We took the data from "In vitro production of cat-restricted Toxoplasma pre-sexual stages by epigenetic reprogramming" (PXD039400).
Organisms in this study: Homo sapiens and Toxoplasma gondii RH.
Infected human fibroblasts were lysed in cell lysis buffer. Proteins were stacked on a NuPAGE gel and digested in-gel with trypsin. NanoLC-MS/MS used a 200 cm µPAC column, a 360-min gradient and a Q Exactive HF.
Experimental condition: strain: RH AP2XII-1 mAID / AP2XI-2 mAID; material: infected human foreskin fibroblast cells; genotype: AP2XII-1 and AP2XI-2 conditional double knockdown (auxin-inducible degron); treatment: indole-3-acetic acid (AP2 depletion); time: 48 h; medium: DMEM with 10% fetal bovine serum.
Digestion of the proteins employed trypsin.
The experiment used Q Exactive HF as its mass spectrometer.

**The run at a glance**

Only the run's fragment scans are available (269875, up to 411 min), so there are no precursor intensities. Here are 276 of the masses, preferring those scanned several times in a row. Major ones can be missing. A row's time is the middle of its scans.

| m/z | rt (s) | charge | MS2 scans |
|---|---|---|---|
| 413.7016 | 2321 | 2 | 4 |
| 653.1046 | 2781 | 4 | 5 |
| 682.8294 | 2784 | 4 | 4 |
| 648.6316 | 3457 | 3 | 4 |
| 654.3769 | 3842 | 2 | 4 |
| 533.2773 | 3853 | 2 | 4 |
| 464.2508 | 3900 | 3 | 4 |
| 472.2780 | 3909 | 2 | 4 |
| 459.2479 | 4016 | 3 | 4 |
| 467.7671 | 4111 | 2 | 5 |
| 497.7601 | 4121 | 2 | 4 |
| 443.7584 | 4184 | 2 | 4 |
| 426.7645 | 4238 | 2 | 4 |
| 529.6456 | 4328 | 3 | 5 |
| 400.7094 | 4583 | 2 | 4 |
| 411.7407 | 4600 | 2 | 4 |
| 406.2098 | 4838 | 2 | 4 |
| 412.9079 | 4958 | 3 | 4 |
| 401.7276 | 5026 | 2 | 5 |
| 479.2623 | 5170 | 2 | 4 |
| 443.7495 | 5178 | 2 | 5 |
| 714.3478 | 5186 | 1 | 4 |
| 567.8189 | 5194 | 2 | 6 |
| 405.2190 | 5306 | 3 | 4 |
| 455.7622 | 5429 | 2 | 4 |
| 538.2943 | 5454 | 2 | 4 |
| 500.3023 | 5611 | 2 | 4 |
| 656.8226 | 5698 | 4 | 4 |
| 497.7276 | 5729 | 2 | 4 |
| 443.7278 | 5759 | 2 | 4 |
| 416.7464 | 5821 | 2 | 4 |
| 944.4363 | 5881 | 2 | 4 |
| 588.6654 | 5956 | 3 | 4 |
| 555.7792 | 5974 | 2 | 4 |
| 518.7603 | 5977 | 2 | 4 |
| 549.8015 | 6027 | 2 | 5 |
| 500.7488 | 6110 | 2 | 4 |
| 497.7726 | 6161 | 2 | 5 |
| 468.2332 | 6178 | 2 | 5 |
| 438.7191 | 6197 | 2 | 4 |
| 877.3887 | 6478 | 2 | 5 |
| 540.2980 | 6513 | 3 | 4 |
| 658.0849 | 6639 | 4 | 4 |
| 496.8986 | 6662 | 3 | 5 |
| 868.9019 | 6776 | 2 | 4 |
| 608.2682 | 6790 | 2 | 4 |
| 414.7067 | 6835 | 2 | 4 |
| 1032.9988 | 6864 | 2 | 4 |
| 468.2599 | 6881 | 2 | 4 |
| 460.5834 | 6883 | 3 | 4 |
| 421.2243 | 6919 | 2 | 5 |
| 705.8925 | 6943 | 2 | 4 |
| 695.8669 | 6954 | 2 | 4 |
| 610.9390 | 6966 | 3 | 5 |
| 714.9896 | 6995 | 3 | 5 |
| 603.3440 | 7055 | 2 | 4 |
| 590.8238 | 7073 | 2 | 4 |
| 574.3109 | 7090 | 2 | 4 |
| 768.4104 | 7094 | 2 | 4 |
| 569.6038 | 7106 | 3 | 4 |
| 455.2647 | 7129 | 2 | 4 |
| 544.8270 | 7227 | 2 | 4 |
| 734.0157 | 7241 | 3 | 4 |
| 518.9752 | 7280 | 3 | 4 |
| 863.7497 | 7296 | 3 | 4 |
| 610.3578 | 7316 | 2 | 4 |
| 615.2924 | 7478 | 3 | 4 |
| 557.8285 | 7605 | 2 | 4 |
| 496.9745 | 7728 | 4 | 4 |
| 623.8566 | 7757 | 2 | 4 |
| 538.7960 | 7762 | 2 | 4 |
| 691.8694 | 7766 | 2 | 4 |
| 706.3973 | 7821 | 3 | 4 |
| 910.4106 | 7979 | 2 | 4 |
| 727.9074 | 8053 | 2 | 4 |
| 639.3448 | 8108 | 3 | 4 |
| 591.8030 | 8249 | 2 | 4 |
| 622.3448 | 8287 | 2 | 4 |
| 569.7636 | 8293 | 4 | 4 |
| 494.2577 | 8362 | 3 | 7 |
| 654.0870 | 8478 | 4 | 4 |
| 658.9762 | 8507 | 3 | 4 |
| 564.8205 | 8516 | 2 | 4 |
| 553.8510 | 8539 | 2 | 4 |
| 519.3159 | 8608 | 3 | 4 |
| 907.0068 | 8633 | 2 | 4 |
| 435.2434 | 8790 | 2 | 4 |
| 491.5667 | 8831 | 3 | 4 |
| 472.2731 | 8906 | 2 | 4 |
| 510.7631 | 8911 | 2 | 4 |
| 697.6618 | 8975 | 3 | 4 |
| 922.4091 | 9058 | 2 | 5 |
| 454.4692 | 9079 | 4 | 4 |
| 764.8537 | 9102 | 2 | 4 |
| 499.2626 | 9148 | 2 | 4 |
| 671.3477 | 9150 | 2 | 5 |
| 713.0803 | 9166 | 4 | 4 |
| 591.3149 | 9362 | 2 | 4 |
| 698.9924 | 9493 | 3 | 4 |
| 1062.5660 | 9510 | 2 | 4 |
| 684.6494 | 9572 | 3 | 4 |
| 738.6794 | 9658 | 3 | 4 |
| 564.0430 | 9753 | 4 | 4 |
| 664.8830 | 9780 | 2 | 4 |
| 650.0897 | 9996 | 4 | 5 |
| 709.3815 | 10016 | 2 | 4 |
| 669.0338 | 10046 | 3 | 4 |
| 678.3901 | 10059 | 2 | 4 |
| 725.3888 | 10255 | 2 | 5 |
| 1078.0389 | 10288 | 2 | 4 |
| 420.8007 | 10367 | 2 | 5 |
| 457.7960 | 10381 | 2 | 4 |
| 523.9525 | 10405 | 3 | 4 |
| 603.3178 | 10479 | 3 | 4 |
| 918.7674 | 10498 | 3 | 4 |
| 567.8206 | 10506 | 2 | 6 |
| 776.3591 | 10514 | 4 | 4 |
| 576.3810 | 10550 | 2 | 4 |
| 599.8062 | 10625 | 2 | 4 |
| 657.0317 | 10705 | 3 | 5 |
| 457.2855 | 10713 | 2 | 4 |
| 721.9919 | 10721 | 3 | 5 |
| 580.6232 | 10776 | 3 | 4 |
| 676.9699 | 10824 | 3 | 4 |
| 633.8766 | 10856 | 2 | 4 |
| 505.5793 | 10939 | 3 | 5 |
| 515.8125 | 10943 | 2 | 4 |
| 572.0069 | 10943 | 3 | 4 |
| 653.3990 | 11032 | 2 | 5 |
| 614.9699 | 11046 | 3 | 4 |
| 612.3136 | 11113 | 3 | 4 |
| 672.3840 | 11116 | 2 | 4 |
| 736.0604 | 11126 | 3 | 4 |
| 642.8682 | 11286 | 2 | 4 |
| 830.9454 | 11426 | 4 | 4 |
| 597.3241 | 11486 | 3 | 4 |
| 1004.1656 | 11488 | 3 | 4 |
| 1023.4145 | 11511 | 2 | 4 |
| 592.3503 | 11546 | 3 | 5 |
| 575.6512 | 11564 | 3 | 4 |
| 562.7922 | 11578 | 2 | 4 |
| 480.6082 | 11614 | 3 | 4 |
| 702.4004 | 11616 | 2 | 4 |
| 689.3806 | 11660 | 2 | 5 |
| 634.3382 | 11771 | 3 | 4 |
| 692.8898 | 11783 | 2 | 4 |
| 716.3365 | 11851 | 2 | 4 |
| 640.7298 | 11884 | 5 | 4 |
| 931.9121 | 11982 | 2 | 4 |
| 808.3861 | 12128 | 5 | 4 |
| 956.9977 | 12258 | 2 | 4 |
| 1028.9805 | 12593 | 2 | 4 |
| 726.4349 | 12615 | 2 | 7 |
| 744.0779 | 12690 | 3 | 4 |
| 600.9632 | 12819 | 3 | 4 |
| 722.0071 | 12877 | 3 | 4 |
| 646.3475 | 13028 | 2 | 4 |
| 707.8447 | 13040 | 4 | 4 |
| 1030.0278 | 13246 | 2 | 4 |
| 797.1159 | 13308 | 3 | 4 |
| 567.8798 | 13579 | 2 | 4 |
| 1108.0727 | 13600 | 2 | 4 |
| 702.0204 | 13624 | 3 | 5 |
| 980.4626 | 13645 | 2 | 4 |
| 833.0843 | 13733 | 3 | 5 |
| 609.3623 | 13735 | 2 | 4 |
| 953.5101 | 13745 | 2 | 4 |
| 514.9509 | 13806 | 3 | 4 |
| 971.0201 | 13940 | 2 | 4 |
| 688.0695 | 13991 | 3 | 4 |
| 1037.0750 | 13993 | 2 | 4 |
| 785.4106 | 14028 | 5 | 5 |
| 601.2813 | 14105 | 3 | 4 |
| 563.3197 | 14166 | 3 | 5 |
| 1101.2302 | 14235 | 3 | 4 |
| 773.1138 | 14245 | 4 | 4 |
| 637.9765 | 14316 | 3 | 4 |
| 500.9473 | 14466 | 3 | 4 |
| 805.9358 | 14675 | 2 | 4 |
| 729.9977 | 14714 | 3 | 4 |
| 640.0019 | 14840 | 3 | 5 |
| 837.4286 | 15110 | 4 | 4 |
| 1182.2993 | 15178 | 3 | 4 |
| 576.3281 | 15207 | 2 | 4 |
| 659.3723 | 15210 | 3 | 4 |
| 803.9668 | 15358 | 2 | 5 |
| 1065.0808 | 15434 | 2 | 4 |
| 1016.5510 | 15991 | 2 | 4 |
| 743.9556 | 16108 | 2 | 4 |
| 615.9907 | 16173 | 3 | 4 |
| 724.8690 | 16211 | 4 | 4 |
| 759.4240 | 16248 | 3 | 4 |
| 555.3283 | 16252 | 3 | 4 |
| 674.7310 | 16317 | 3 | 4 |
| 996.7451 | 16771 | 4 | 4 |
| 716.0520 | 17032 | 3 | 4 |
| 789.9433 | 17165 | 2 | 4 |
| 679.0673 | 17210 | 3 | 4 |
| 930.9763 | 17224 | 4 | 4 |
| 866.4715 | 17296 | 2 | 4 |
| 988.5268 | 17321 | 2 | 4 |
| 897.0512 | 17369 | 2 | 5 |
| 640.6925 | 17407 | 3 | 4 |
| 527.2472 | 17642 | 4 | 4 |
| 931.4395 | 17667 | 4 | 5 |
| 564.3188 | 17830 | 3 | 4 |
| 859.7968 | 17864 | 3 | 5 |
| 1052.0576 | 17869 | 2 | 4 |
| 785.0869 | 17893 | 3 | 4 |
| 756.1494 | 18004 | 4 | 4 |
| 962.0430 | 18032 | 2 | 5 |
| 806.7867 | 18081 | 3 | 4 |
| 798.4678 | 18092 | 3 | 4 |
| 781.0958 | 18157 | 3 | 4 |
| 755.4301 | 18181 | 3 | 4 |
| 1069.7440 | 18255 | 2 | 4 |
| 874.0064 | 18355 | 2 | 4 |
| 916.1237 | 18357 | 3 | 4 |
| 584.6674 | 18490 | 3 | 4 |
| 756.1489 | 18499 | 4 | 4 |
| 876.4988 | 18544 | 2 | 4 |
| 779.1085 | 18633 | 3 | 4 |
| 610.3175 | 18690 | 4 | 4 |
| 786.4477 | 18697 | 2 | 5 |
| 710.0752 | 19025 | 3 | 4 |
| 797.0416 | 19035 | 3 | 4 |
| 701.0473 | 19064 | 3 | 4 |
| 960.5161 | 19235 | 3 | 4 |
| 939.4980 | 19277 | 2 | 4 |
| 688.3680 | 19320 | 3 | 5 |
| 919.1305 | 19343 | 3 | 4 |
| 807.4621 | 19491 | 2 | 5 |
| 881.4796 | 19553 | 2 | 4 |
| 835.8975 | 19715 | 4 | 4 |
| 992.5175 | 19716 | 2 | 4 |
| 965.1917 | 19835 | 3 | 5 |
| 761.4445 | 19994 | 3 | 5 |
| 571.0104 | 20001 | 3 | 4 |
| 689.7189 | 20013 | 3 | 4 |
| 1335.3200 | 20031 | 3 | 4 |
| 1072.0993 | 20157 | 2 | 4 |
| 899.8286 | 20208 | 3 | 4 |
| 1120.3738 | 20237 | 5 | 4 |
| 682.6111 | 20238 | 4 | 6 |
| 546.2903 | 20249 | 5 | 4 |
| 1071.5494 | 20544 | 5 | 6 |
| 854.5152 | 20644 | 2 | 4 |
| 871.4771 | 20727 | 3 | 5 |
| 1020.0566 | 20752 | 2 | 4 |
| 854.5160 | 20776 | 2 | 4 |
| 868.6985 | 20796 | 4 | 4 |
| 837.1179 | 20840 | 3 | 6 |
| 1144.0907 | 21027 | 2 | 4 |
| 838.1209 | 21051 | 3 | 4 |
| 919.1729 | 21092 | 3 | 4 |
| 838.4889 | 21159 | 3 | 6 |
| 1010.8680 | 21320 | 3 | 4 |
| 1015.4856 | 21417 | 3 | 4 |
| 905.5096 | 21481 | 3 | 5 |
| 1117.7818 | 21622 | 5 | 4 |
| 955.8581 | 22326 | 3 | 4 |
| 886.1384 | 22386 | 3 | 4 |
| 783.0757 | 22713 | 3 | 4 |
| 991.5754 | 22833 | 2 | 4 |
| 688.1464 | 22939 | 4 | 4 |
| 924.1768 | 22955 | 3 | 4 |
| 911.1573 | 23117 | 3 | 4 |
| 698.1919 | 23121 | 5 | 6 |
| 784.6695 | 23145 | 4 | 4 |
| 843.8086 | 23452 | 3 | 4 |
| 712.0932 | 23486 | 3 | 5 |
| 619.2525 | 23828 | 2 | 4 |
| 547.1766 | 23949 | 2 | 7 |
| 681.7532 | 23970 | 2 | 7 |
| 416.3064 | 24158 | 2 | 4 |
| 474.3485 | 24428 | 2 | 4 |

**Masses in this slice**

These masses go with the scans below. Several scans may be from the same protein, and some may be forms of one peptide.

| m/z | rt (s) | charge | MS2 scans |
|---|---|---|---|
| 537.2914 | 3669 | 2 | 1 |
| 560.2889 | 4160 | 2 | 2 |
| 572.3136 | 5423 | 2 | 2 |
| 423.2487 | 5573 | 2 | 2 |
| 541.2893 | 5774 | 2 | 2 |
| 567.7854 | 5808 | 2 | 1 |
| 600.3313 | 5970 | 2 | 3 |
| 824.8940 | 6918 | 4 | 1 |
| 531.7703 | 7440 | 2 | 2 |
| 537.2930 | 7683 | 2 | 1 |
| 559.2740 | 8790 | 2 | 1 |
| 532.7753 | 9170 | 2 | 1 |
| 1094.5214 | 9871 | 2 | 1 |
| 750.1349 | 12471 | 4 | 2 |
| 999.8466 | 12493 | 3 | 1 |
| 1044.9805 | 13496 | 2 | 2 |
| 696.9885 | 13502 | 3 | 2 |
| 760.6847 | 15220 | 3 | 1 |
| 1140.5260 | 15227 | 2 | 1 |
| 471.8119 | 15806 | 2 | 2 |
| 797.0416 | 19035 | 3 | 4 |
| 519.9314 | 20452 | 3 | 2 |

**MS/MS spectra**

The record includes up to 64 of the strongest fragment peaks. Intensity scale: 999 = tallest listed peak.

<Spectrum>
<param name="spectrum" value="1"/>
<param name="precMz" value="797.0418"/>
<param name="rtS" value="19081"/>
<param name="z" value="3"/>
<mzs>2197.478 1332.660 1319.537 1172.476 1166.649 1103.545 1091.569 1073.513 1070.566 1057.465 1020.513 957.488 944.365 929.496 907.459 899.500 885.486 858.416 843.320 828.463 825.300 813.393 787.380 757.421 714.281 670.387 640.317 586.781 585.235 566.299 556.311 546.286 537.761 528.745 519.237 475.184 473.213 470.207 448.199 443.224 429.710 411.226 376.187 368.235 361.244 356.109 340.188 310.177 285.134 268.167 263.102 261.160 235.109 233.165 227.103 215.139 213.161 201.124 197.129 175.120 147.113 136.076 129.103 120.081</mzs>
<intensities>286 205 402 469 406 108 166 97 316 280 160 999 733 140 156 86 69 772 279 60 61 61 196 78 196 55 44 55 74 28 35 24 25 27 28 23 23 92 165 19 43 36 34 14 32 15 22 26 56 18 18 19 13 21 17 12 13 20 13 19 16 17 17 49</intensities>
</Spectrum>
Assigned peaks: b8 = 957.488, b7 = 858.416, y7 = 944.365, y9 = 1172.476, y10 = 1319.537, b9 = 1070.566, y8 = 1057.465, y6 = 843.320, b11 = 1332.660, y5 = 714.281, b6 = 787.380, b3 = 448.199, a8 = 929.496, y3 = 470.207, y4 = 585.235, y6-H2O = 825.300, b2 = 285.134, immonium F = 120.081, b7(2+) = 429.710, PELA internal = 411.226, LFD internal = 376.187, y2 = 310.177, PEL internal = 340.188, LF-CO internal = 233.165, LF internal = 261.160, FD internal = 263.102, y1-H2O = 129.103, immonium Y = 136.076, PE internal = 227.103, y1 = 147.113, VL internal = 213.161, LT-H2O internal = 197.129, FD-CO internal = 235.109, LT internal = 215.139
Candidate: FHYPELAVLFDLTEEDC(cam)YK
Certainty: 0.99
Alternatives: none in contention

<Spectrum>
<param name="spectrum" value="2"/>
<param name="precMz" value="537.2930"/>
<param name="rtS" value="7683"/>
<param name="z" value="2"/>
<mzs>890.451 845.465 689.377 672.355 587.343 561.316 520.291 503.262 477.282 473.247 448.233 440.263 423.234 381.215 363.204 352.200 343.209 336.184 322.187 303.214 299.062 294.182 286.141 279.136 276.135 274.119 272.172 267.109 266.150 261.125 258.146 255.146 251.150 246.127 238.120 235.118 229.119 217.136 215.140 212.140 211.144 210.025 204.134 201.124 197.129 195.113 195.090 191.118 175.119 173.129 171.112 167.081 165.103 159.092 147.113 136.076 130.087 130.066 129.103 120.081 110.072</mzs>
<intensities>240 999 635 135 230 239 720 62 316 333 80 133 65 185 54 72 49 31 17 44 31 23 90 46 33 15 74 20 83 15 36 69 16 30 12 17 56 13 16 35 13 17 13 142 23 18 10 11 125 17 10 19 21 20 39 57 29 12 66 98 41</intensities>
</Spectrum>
Assigned peaks: y7 = 845.465, y5 = 689.377, y4 = 561.316, a2 = 201.124, y5-NH3 = 672.355, y1 = 175.119, b3 = 286.141, y3 = 448.233, y7(2+) = 423.234, b2 = 229.119, a3 = 258.146, y5-H2O(2+) = 336.184, immonium W = 159.092, SW internal = 274.119, LG internal = 171.112
Candidate: DLGVQISWR
Certainty: 0.99
Alternatives: none in contention

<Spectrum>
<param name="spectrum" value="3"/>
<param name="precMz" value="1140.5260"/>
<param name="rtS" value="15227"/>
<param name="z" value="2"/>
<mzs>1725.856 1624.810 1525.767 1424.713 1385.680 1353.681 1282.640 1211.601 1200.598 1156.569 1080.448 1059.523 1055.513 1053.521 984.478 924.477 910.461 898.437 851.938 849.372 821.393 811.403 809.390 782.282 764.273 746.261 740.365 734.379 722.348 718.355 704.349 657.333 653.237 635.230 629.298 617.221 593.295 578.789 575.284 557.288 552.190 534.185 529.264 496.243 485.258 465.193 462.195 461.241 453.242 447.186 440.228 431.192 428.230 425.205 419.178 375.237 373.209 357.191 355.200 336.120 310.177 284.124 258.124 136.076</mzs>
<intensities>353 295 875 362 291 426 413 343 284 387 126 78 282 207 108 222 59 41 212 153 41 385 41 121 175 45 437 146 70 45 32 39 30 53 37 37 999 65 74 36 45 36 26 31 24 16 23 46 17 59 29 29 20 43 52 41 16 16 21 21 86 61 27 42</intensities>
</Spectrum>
Assigned peaks: y5 = 593.295, y6 = 740.365, y7 = 811.403, y12 = 1385.680, y10 = 1200.598, y8 = 924.477, y9 = 1053.521, b7-H2O = 764.273, b10 = 1080.448, b7 = 782.282, y2 = 310.177, y5-H2O = 575.284, y6-H2O = 722.348, PAD internal = 284.124, PADY internal = 447.186, b6-H2O = 635.230, AFEI internal = 461.241, b5 = 552.190, y3 = 425.205, immonium Y = 136.076, b5-H2O = 534.185, y4 = 496.243, b6 = 653.237, FPAD internal = 431.192, b3 = 336.120
Candidate: N(deam)GYTDTEINAFEIAFPADYK
Certainty: 0.98
Alternatives: none in contention

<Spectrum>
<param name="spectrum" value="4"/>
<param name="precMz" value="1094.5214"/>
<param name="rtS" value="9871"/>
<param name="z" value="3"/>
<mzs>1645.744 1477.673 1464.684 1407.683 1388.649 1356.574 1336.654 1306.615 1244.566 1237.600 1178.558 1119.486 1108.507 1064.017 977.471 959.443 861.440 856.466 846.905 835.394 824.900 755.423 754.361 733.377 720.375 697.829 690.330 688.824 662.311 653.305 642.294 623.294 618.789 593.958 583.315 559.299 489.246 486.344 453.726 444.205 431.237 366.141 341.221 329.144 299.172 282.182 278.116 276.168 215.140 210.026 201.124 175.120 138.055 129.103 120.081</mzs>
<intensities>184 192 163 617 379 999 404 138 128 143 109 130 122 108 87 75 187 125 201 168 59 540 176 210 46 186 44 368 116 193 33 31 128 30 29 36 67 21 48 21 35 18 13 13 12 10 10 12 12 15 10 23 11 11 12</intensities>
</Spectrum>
Assigned peaks: y7 = 755.423, y14 = 1388.649, b13-H2O(2+) = 688.824, b16(2+) = 846.905, b12-H2O(2+) = 653.305, b13(2+) = 697.829, y17 = 1645.744, b14(2+) = 754.361, b7 = 835.394, y12 = 1244.566, b11(2+) = 618.789, b10 = 1108.507, b12(2+) = 662.311, b9 = 977.471, b9(2+) = 489.246, b8(2+) = 453.726, b6 = 720.375, y5 = 559.299, y3 = 431.237, b5 = 583.315, y2-H2O = 276.168, immonium F = 120.081, IQG internal = 299.172, y1-H2O = 129.103, LS internal = 201.124
Candidate: SRPELHDAAMQSAIQGLSGSDGAMDPVGAHFK via the M+1 peak
Certainty: 0.98
Alternatives: none in contention

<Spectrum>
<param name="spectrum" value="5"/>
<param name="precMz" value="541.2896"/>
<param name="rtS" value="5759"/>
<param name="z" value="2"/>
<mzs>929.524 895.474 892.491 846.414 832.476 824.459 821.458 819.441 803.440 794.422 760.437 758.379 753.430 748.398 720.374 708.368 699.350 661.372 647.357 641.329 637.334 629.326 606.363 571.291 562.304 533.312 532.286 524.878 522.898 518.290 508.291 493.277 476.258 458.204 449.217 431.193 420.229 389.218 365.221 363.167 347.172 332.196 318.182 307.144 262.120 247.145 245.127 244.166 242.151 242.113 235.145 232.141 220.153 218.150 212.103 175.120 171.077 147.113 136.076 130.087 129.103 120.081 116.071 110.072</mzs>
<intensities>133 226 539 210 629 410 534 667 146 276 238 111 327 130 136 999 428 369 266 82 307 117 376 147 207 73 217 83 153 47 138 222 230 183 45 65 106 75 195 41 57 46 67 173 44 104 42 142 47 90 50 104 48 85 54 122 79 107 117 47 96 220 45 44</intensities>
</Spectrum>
Assigned peaks: b6-H2O = 699.350, y7 = 824.459, y5 = 606.363, y6 = 753.430, y4-NH3 = 476.258, y4 = 493.277, immonium F = 120.081, parent-H2O(2+) = 532.286, b7-H2O = 846.414, y3 = 365.221, b4-H2O = 458.204, b5-H2O = 571.291, y1 = 147.113, y4(2+) = 247.145, y1-H2O = 129.103, y2 = 218.150, FIQ internal = 389.218, QFA internal = 347.172, y1-NH3 = 130.087, AFI internal = 332.196
Candidate: QEAFIQFAK
Certainty: 0.99
Alternatives: none in contention
Likely interfering peptide: STTFNLLC(cam)K, 2+, precursor 542.28. Ions: y2 = 307.144, y3 = 420.229, y4 = 533.312, y5 = 647.357, y6 = 794.422, y7 = 895.474

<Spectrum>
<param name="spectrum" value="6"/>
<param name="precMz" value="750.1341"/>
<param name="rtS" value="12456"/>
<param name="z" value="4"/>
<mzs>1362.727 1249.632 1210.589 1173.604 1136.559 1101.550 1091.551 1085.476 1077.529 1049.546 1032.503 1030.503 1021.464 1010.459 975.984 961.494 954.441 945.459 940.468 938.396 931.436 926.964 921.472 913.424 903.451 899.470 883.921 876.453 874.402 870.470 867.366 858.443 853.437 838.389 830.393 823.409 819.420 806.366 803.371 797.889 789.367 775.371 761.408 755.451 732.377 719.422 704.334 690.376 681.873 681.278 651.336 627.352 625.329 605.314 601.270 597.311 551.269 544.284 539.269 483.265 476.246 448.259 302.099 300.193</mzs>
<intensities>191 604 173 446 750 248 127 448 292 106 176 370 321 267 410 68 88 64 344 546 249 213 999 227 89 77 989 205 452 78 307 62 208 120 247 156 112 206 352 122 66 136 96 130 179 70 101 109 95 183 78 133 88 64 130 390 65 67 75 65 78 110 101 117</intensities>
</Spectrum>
Assigned peaks: y8 = 921.472, y10 = 1136.559, y11 = 1249.632, b18-NH3(2+) = 1030.503, y16(2+) = 926.964, y15(2+) = 853.437, y12 = 1362.727, y9-NH3 = 1032.503, y9 = 1049.546, b12(2+) = 704.334, y12(2+) = 681.873, y8-H2O = 903.451, y11(2+) = 625.329
Candidate: ITKPWTTDTTFDDIILSQPSKEDFAK
Certainty: 0.90
Alternatives: none in contention
Likely interfering peptide: GEDLFAWMM(ox)NNR, 2+, precursor 750.33. Ions: b3 = 302.099, y5 = 681.278, y6 = 867.366, y7 = 938.396

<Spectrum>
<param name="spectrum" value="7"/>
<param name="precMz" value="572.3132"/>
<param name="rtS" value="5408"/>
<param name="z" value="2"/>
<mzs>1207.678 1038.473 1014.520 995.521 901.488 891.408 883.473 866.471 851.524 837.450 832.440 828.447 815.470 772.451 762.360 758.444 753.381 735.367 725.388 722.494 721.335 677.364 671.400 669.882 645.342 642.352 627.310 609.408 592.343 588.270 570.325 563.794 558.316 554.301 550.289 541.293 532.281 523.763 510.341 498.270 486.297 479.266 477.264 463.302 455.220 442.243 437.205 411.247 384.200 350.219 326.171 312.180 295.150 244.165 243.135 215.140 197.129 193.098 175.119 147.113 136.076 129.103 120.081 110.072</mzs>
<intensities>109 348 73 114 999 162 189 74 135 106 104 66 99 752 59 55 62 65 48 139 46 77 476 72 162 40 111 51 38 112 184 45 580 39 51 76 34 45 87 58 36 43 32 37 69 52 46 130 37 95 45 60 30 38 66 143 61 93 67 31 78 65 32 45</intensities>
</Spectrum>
Assigned peaks: y7 = 901.488, y6 = 772.451, y4 = 558.316, y5 = 671.400, y7-H2O = 883.473, a2 = 215.140, y3 = 411.247, b7 = 832.440, y4-NH3 = 541.293, b4-H2O = 455.220, y1 = 175.119, b2 = 243.135, y2 = 312.180, y7-H2O(2+) = 442.243, parent-NH3(2+) = 563.794, immonium H = 110.072, immonium F = 120.081, y2-NH3 = 295.150
Candidate: ELETLFVHR
Certainty: 0.99
Alternatives: none in contention
Likely interfering peptide: LKEHASSLELVHIIK, 3+, precursor 573.01. Ions: y1 = 147.113, y4 = 510.341, y5 = 609.408, y6 = 722.494, b8 = 866.471, b9 = 995.521, b11 = 1207.678

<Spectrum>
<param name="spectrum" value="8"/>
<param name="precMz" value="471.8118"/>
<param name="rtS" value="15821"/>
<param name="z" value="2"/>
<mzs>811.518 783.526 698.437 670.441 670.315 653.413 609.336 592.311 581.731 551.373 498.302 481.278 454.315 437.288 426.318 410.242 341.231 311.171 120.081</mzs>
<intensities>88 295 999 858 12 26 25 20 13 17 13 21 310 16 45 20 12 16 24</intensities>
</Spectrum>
Assigned peaks: b6 = 698.437, a6 = 670.441, b4 = 454.315, a7 = 783.526, b7 = 811.518, a4 = 426.318, immonium F = 120.081, b5 = 551.373, b4-NH3 = 437.288, b3 = 341.231
Candidate: RAIIPFIL
Certainty: 0.99
Alternatives: none in contention

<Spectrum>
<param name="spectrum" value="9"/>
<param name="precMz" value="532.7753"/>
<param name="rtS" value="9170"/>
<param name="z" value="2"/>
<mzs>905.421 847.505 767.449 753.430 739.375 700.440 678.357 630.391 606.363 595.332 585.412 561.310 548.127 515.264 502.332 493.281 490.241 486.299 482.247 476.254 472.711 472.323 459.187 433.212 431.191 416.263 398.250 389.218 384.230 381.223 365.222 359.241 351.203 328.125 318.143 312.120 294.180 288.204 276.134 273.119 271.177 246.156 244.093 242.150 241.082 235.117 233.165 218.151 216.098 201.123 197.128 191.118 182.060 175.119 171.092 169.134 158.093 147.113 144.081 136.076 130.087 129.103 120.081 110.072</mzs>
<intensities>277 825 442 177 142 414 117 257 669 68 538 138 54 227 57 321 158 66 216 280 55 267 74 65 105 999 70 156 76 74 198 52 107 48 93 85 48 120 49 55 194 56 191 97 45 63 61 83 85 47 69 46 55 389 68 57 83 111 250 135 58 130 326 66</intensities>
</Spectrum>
Compared with scan 5, this peptide measures about 17.03 Da lighter. Shared peaks include scan 5's y1, y2, y3, y4, y5 and y6.
Assigned peaks: y5 = 606.363, immonium F = 120.081, y4 = 493.281, y4-NH3 = 476.254, y3 = 365.222, y6 = 753.430, FIQ internal = 389.218, y1-H2O = 129.103, y1 = 147.113, a4 = 431.191, b3 = 312.120, y2 = 218.151, b4 = 459.187, y1-NH3 = 130.087, y2-NH3 = 201.123, b2 = 241.082
Candidate: (pyro)-QEAFIQFAK
Certainty: 0.99
Alternatives: none in contention
Likely interfering peptide: TNFDIIALR, 2+, precursor 531.80. Ions: y1 = 175.119, b2 = 216.098, y2 = 288.204, y3 = 359.241, y4 = 472.323, y5 = 585.412, y6 = 700.440, y7 = 847.505

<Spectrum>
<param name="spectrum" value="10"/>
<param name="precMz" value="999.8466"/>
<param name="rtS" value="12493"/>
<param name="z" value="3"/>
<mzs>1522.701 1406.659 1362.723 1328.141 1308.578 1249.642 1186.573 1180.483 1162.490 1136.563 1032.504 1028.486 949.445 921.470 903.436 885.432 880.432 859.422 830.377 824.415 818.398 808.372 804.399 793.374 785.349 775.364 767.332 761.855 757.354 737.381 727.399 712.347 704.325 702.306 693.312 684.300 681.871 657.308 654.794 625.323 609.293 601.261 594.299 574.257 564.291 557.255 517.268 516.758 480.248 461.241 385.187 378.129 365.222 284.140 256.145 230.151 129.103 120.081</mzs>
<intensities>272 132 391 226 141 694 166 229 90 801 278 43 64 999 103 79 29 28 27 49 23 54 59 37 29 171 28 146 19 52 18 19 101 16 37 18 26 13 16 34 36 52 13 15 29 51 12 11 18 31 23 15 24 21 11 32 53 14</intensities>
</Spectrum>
The same neutral mass as scan 6, in a different charge state. Recurring here: that scan's y8, y10, y11, y11(2+), y12 and y12(2+).
Assigned peaks: y8 = 921.470, y10 = 1136.563, y11 = 1249.642, y12 = 1362.723, y9-NH3 = 1032.504, b13 = 1522.701, y23(2+) = 1328.141, y21(2+) = 1186.573, b13(2+) = 761.855, PSKEDF internal = 704.325, y1-H2O = 129.103, y6 = 737.381, PWTTD internal = 601.261, PSKED internal = 557.255, y7 = 824.415, y5 = 609.293, y11(2+) = 625.323, TK internal = 230.151, y8(2+) = 461.241, b10-H2O(2+) = 564.291, y12(2+) = 681.871, y3 = 365.222, b14(2+) = 818.398, PWT internal = 385.187, PW internal = 284.140, y4 = 480.248, PWTTDT internal = 702.306, FDD internal = 378.129, immonium F = 120.081, PW-CO internal = 256.145, y9-NH3(2+) = 516.758
Candidate: ITKPWTTDTTFDDIILSQPSKEDFAK
Certainty: 0.90
Alternatives: none in contention

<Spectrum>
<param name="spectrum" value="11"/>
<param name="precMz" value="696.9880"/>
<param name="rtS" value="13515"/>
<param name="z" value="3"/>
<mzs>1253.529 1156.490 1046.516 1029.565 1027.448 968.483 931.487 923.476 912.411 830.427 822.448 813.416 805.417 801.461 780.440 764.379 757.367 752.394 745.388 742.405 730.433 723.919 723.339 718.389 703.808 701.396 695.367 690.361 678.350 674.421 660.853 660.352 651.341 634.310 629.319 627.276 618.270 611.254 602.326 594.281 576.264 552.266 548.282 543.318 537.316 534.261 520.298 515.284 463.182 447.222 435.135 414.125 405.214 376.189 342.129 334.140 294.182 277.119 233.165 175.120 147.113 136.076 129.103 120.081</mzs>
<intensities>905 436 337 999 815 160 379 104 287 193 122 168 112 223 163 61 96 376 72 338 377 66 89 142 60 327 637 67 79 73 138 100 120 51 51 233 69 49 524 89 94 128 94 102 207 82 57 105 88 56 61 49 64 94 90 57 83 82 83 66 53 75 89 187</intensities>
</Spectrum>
Assigned peaks: y10 = 1253.529, y8 = 1027.448, y9 = 1156.490, y6 = 752.394, y7 = 912.411, y10(2+) = 627.276, immonium F = 120.081, y4 = 552.266, y5 = 651.341, b3 = 376.189, PED internal = 342.129, b6 = 723.339, y1-H2O = 129.103, b5 = 594.281, DAFE internal = 463.182, a2 = 233.165, y2 = 294.182, y4-H2O = 534.261, y10-H2O(2+) = 618.270, y3-H2O = 405.214, DAF internal = 334.140, b4 = 447.222, y1 = 147.113, y5-NH3 = 634.310
Candidate: FIDAFELPEDC(cam)TVEEFK
Certainty: 0.99
Alternatives: none in contention

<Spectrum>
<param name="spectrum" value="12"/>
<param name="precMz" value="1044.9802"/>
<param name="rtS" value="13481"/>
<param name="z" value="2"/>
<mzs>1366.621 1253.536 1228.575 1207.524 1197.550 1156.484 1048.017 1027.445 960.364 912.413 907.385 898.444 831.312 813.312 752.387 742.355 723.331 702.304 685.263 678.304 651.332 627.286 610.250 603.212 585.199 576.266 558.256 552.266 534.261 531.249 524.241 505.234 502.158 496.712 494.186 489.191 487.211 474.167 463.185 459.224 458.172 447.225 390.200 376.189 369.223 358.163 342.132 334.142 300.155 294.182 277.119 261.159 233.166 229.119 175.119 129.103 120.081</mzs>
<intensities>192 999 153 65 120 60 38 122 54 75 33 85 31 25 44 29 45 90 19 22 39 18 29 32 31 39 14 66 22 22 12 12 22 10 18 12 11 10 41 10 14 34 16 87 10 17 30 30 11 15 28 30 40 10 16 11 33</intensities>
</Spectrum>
Same neutral mass as scan 11, in a different charge state. The peaks in common include that scan's y2, y4, y5, y6, y7, y8, y9 and y10.
Assigned peaks: y10 = 1253.536, y11 = 1366.621, y8 = 1027.445, b3 = 376.189, y7 = 912.413, y4 = 552.266, y9 = 1156.484, b6 = 723.331, y6 = 752.387, DAFE internal = 463.185, a2 = 233.166, y5 = 651.332, b4 = 447.225, immonium F = 120.081, PEDC(cam)T internal = 603.212, PED internal = 342.132, DAF internal = 334.142, b2 = 261.159, FE internal = 277.119, PEDC(cam) internal = 502.158, y4-H2O = 534.261, VEE internal = 358.163, FEL internal = 390.200, y2 = 294.182, IDA internal = 300.155, y1-H2O = 129.103, ID internal = 229.119
Candidate: FIDAFELPEDC(cam)TVEEFK
Certainty: 0.95
Alternatives: none in contention

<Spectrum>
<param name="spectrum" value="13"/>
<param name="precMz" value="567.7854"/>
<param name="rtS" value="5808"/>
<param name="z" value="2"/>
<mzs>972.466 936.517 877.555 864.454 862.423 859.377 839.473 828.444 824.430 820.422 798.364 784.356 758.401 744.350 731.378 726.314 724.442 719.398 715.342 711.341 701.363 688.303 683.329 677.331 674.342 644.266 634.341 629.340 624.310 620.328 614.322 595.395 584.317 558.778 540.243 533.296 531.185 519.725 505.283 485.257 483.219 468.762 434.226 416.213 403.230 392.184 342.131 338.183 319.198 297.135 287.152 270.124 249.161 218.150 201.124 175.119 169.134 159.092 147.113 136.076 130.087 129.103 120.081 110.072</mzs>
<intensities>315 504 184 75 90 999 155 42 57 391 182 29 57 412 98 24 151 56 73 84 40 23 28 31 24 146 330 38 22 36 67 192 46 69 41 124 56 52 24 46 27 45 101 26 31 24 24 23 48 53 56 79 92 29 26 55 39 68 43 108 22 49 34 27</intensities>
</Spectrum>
Assigned peaks: y7 = 820.422, y6 = 634.341, b6-H2O = 798.364, y5 = 533.296, y4 = 434.226, parent-H2O(2+) = 558.778, immonium W = 159.092, a2 = 287.152, b2-H2O = 297.135, y1-H2O = 129.103, y3 = 319.198, y1 = 147.113, y2 = 218.150, b5-H2O = 683.329, b3-H2O = 483.219, y4-H2O = 416.213, y2-NH3 = 201.124, y1-NH3 = 130.087
Candidate: QWWTVDTAK
Certainty: 0.99
Alternatives: none in contention
Likely interfering peptide: YLDC(cam)VFYR, 2+, precursor 568.27. Ions: y1 = 175.119, y2 = 338.183, b3 = 392.184, y4 = 584.317, y5 = 744.350, y6 = 859.377, y7 = 972.466

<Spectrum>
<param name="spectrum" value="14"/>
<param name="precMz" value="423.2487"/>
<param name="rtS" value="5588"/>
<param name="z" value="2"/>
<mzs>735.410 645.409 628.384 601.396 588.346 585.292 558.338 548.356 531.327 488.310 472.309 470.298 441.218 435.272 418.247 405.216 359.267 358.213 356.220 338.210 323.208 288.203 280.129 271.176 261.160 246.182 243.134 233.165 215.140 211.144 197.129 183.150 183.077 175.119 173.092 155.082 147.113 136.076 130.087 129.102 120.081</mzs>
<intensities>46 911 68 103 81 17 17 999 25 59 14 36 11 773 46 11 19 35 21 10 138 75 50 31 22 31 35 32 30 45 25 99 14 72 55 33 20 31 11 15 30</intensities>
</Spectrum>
Assigned peaks: y4 = 548.356, y5 = 645.409, y3 = 435.272, y5(2+) = 323.208, PL-CO internal = 183.150, y2 = 288.203, y1 = 175.119, y5-NH3 = 628.384, a2 = 173.092, b3-H2O = 280.129, y3-NH3 = 418.247, PL internal = 211.144, PLF internal = 358.213, LF-CO internal = 233.165, y2-NH3 = 271.176, immonium F = 120.081, y4-NH3 = 531.327, LF internal = 261.160, b2-H2O = 183.077
Candidate: EAPLFLR
Certainty: 0.99
Alternatives: none in contention

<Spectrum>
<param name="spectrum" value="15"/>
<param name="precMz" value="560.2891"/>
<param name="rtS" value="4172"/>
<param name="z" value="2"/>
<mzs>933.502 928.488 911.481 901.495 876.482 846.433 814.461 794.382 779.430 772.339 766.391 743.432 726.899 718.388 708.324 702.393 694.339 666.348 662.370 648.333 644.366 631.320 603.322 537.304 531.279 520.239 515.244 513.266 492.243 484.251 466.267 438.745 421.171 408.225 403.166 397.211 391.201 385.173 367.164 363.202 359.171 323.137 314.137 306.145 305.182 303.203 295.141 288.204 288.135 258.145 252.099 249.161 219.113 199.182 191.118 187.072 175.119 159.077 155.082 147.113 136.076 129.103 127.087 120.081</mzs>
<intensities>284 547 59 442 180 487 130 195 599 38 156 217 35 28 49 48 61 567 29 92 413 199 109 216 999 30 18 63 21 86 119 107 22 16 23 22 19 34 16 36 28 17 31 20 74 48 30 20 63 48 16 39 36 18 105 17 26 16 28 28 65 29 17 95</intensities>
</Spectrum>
Assigned peaks: y7 = 779.430, y6 = 666.348, y9 = 933.502, y5 = 537.304, y8 = 876.482, y4 = 466.267, y8(2+) = 438.745, y6-H2O = 648.333, immonium Y = 136.076, y3 = 303.203, y1-H2O = 129.103, y1 = 147.113, GPLE internal = 397.211, EAYG internal = 421.171, AYGV internal = 391.201, b4-H2O = 323.137, b2 = 187.072, a2 = 159.077
Candidate: ADGPLEAYGVK
Certainty: 0.99
Alternatives: none in contention
Likely interfering peptide: AFSAVIPESAK, 2+, precursor 560.31. Ions: b2 = 219.113, y3 = 305.182, b3 = 306.145, y5 = 531.279, y6 = 644.366, y7 = 743.432, y9 = 901.495

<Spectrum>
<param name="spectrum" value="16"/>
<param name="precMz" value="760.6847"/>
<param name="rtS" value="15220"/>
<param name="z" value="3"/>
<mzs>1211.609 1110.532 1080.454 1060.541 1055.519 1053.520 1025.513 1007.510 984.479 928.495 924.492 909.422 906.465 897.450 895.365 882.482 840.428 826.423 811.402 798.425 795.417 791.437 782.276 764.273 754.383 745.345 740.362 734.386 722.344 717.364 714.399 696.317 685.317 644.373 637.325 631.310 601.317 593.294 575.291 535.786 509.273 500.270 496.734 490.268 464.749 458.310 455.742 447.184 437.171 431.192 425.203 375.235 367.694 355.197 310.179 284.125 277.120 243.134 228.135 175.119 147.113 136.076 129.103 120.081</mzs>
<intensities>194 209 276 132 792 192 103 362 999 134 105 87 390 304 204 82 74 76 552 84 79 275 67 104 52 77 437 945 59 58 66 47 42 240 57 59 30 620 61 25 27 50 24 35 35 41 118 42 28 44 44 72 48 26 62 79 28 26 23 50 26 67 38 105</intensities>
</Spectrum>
Same neutral mass as scan 3, at another charge and at about the same time. The peaks in common include scan 3's b10, y2, y3, y5, y6, y7, y8 and y9.
Assigned peaks: y5 = 593.294, y7 = 811.402, y6 = 740.362, y8-H2O = 906.465, b10 = 1080.454, b8 = 895.365, y9 = 1053.520, y8 = 924.492, immonium F = 120.081, b7-H2O = 764.273, PAD internal = 284.125, b7 = 782.276, immonium Y = 136.076, y2 = 310.179, y5-H2O = 575.291, y6-H2O = 722.344, y3 = 425.203, FPAD internal = 431.192, y1-H2O = 129.103, b4 = 437.171, y1 = 147.113
Candidate: N(deam)GYTDTEINAFEIAFPADYK
Certainty: 0.95
Alternatives: none in contention

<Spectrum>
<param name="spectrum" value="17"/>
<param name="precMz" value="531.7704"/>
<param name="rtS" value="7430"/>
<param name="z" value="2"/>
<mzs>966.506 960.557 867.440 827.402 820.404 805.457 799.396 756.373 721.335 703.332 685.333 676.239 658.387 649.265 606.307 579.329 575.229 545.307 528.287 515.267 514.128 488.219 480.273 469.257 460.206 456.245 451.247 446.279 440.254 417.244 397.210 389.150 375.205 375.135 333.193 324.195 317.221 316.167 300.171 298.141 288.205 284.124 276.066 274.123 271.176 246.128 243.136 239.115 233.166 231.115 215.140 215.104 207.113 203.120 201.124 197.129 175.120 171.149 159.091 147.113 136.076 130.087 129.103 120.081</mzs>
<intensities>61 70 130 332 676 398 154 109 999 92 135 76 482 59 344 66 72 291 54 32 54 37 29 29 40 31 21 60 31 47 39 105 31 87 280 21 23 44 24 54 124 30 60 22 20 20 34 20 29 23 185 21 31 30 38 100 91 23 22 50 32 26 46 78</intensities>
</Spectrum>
Assigned peaks: y5 = 721.335, y6 = 820.404, y4 = 606.307, y2 = 333.193, a2 = 215.140, DC(cam)L internal = 389.150, y5-H2O = 703.332, VDC(cam) internal = 375.135, DC(cam)LW internal = 575.229, y3 = 446.279, DC(cam) internal = 276.066, y1 = 147.113, y1-H2O = 129.103, y2-NH3 = 316.167, C(cam)LW internal = 460.206, LVDC(cam) internal = 488.219, b2 = 243.136, y1-NH3 = 130.087, LW internal = 300.171, immonium W = 159.091, C(cam)L internal = 274.123, VD internal = 215.104, b3-H2O = 324.195, C(cam)L-CO internal = 246.128
Candidate: ELVDC(cam)LWK
Certainty: 0.99
Alternatives: none in contention

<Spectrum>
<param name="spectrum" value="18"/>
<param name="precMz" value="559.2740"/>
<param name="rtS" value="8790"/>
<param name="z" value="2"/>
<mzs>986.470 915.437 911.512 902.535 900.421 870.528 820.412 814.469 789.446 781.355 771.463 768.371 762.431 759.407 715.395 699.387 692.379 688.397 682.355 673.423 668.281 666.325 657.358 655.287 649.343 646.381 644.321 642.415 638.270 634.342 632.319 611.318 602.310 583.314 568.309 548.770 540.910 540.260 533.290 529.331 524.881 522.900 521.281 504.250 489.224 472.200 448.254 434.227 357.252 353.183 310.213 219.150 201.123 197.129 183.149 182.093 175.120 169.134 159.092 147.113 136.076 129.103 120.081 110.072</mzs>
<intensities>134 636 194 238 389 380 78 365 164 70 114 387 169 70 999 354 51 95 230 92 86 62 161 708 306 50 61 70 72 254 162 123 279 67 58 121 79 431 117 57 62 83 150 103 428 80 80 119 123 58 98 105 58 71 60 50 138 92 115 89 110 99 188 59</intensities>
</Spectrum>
Compared with scan 13, this peptide measures about 17.02 Da lighter. Recurring here: scan 13's y1, y4, y5, y6 and y7.
Assigned peaks: y6 = 634.342, y4 = 434.227, y5 = 533.290, immonium W = 159.092, y1-H2O = 129.103, y1 = 147.113, y7 = 820.412, y2-NH3 = 201.123
Candidate: (pyro)-QWWTVDTAK
Certainty: 0.90
Alternatives: none in contention

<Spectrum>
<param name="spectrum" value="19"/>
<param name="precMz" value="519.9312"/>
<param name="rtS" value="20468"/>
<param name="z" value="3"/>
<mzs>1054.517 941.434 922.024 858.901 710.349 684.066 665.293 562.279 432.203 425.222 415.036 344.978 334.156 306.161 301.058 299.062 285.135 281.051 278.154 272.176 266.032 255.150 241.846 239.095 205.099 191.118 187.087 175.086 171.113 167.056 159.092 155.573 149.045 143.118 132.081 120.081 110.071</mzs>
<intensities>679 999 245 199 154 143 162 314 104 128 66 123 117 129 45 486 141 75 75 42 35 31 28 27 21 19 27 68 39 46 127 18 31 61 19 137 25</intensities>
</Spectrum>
Assigned peaks: y7 = 941.434, y8 = 1054.517, y4 = 562.279, FH internal = 285.135, immonium F = 120.081, FW-CO internal = 306.161, y3 = 425.222, immonium W = 159.092, FW internal = 334.156, FHF internal = 432.203, y2 = 278.154, a2 = 143.118, b2 = 171.113, immonium H = 110.071
Candidate: VAFWLTMFHFMK
Certainty: 0.99
Alternatives: none in contention

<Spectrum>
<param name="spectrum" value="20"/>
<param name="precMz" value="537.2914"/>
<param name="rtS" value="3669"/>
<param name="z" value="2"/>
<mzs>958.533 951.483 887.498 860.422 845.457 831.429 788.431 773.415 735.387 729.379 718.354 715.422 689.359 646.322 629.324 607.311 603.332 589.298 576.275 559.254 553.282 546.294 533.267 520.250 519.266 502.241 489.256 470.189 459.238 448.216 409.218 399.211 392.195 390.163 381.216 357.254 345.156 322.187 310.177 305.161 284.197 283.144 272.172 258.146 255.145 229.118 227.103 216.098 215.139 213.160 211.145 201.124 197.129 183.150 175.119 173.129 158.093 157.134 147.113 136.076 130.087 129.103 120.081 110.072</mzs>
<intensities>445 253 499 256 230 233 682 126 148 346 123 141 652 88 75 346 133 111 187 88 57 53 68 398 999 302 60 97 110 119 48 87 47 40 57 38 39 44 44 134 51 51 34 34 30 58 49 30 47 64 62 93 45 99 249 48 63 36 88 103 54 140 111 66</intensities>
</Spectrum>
The same precursor as scan 2, but 67 min earlier. Recurring here: that scan's b2, y1 and y7.
Assigned peaks: y6 = 788.431, y5 = 689.359, y8 = 958.533, y1 = 175.119, y7 = 845.457, a2 = 201.124, y1-NH3 = 158.093, b2 = 229.118, a3 = 258.146
Candidate: DLGVQISWR
Certainty: 0.85
Alternatives: DLGVIQSWR [0.10]

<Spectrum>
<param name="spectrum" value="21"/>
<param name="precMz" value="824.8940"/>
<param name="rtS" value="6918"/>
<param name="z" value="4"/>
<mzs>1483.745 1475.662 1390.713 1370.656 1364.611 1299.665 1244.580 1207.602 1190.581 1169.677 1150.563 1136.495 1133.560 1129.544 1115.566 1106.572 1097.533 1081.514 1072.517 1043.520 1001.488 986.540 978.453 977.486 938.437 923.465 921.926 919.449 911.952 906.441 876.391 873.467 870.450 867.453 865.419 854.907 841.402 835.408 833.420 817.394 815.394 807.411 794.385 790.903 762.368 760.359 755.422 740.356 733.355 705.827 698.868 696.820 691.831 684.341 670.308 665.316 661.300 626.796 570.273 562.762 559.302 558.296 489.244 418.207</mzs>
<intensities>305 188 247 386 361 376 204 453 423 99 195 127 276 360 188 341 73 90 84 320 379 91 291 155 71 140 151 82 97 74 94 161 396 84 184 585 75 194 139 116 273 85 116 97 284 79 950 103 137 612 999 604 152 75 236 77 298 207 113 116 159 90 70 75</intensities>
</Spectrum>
Assigned peaks: y7 = 755.422, b13(2+) = 705.827, b13-H2O(2+) = 696.820, b16(2+) = 854.907, y8 = 870.450, y9 = 1001.488, y11 = 1129.544, b12-H2O(2+) = 661.300, b14(2+) = 762.368, b12(2+) = 670.308, b11(2+) = 626.796, y12 = 1244.580, b7 = 835.408, y15 = 1475.662, y5 = 559.302, b9 = 977.486, b7-H2O = 817.394, b10(2+) = 562.762, b16(3+) = 570.273, a7 = 807.411, y10 = 1072.517, b7(2+) = 418.207, b8 = 906.441, b9(2+) = 489.244
Candidate: SRPELHDAAM(ox)QSAIQGLSGSDGAMDPVGAHFK
Certainty: 0.99
Alternatives: none in contention

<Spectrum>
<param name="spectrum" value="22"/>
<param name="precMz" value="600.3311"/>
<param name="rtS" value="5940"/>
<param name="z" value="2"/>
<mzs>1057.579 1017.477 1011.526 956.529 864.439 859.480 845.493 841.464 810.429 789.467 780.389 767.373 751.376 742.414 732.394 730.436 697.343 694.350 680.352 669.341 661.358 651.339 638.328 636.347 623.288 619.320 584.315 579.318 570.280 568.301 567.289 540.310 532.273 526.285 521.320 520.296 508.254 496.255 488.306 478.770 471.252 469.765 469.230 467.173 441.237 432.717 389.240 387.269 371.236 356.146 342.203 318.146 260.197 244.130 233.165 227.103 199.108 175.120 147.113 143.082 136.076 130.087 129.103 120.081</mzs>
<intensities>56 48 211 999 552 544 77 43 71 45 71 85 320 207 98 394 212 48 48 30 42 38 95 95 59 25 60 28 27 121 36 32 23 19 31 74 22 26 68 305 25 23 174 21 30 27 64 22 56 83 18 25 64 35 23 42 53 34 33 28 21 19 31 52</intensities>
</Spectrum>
Assigned peaks: y8 = 956.529, y7 = 859.480, y6 = 730.436, y8(2+) = 478.770, PEELVE internal = 697.343, PEEL internal = 469.230, PEELV internal = 568.301, PEE internal = 356.146, y4 = 488.306, y3 = 389.240, y2 = 260.197, y9 = 1057.579, TP internal = 199.108, y7-H2O = 841.464, PE internal = 227.103, b3 = 244.130, y1 = 147.113, y1-H2O = 129.103, b2 = 143.082, y8-H2O(2+) = 469.765, y1-NH3 = 130.087, ELV internal = 342.203
Candidate: AATPEELVELK
Certainty: 0.99
Alternatives: none in contention

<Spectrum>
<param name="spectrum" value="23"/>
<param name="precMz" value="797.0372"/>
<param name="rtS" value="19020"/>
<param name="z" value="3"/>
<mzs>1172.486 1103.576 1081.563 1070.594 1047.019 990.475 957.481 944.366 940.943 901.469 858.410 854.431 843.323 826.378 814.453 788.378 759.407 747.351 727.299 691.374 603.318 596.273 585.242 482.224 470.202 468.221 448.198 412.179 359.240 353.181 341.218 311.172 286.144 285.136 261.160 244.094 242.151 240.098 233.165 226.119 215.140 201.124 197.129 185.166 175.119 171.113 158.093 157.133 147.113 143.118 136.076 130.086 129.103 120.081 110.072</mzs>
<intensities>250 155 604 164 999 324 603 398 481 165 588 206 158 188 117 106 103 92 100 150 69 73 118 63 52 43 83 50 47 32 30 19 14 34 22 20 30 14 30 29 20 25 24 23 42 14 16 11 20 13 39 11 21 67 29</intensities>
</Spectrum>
Same precursor as scan 1. Recurring here: that scan's b7, b8, y1, y3, y4, y6, y7 and y9.
Assigned peaks: b8 = 957.481, b7 = 858.410, y7 = 944.366, y9 = 1172.486, y6 = 843.323, y4 = 585.242, b3 = 448.198, immonium F = 120.081, y3 = 470.202, immonium Y = 136.076, b2 = 285.136, immonium H = 110.072, y1-H2O = 129.103, y1 = 147.113, y1-NH3 = 130.086
Candidate: FHYPELAVLFDLTEEDC(cam)YK
Certainty: 0.90
Alternatives: none in contention

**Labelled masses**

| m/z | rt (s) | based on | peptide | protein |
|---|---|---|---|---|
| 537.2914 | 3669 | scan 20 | DLGVQISWR | Trans-2,3-enoyl-CoA reductase, putative (A0A0F7USI8) |
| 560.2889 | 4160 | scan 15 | ADGPLEAYGVK | Trans-2,3-enoyl-CoA reductase, putative (A0A0F7USI8) |
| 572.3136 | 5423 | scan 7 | ELETLFVHR | Trans-2,3-enoyl-CoA reductase, putative (A0A0F7USI8) |
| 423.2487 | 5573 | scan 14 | EAPLFLR | Uncharacterized protein (A0A7J6K2Q4) |
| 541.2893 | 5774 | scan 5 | QEAFIQFAK | Uncharacterized protein (A0A7J6K2Q4) |
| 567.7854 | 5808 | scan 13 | QWWTVDTAK | Trans-2,3-enoyl-CoA reductase, putative (A0A0F7USI8) |
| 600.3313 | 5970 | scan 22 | AATPEELVELK | Uncharacterized protein (A0A7J6K2Q4) |
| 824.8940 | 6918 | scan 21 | SRPELHDAAM(ox)QSAIQGLSGSDGAMDPVGAHFK | Uncharacterized protein (A0A7J6K2Q4) |
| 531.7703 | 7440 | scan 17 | ELVDC(cam)LWK | Uncharacterized protein (A0A7J6K2Q4) |
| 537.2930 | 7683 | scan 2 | DLGVQISWR | Trans-2,3-enoyl-CoA reductase, putative (A0A0F7USI8) |
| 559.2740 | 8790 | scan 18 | (pyro)-QWWTVDTAK | Trans-2,3-enoyl-CoA reductase, putative (A0A0F7USI8) |
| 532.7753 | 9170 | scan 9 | (pyro)-QEAFIQFAK | Uncharacterized protein (A0A7J6K2Q4) |
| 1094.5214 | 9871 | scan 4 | SRPELHDAAMQSAIQGLSGSDGAMDPVGAHFK via the M+1 peak | Uncharacterized protein (A0A7J6K2Q4) |
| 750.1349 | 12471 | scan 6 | ITKPWTTDTTFDDIILSQPSKEDFAK | Uncharacterized protein (A0A7J6K2Q4) |
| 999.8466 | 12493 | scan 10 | ITKPWTTDTTFDDIILSQPSKEDFAK | Uncharacterized protein (A0A7J6K2Q4) |
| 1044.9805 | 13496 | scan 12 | FIDAFELPEDC(cam)TVEEFK | Trans-2,3-enoyl-CoA reductase, putative (A0A0F7USI8) |
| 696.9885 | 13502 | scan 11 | FIDAFELPEDC(cam)TVEEFK | Trans-2,3-enoyl-CoA reductase, putative (A0A0F7USI8) |
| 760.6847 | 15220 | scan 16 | N(deam)GYTDTEINAFEIAFPADYK | Uncharacterized protein (A0A7J6K2Q4) |
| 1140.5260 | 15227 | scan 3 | N(deam)GYTDTEINAFEIAFPADYK | Uncharacterized protein (A0A7J6K2Q4) |
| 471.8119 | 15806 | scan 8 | RAIIPFIL | Trans-2,3-enoyl-CoA reductase, putative (A0A0F7USI8) |
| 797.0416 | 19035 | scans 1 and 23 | FHYPELAVLFDLTEEDC(cam)YK | Uncharacterized protein (A0A7J6K2Q4) |
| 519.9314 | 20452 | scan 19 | VAFWLTMFHFMK | Trans-2,3-enoyl-CoA reductase, putative (A0A0F7USI8) |

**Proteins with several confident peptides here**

- Scans 1, 3, 4, 5, 6, 9, 10, 14, 16, 17, 21, 22 and 23: 8 peptides of Uncharacterized protein (TGRH88_075660, A0A7J6K2Q4, Toxoplasma gondii). These scans cover residues 102-127, 131-137, 149-157, 175-221, 228-238 and 401-432 of its 571 residues.
- Scans 2, 7, 8, 11, 12, 13, 15, 18, 19 and 20: 7 peptides of Trans-2,3-enoyl-CoA reductase, putative (BN1205_032720, A0A0F7USI8, Toxoplasma gondii). These scans cover residues 12-28, 42-50, 56-66, 75-83, 122-133, 135-143 and 291-298 of its 298 residues.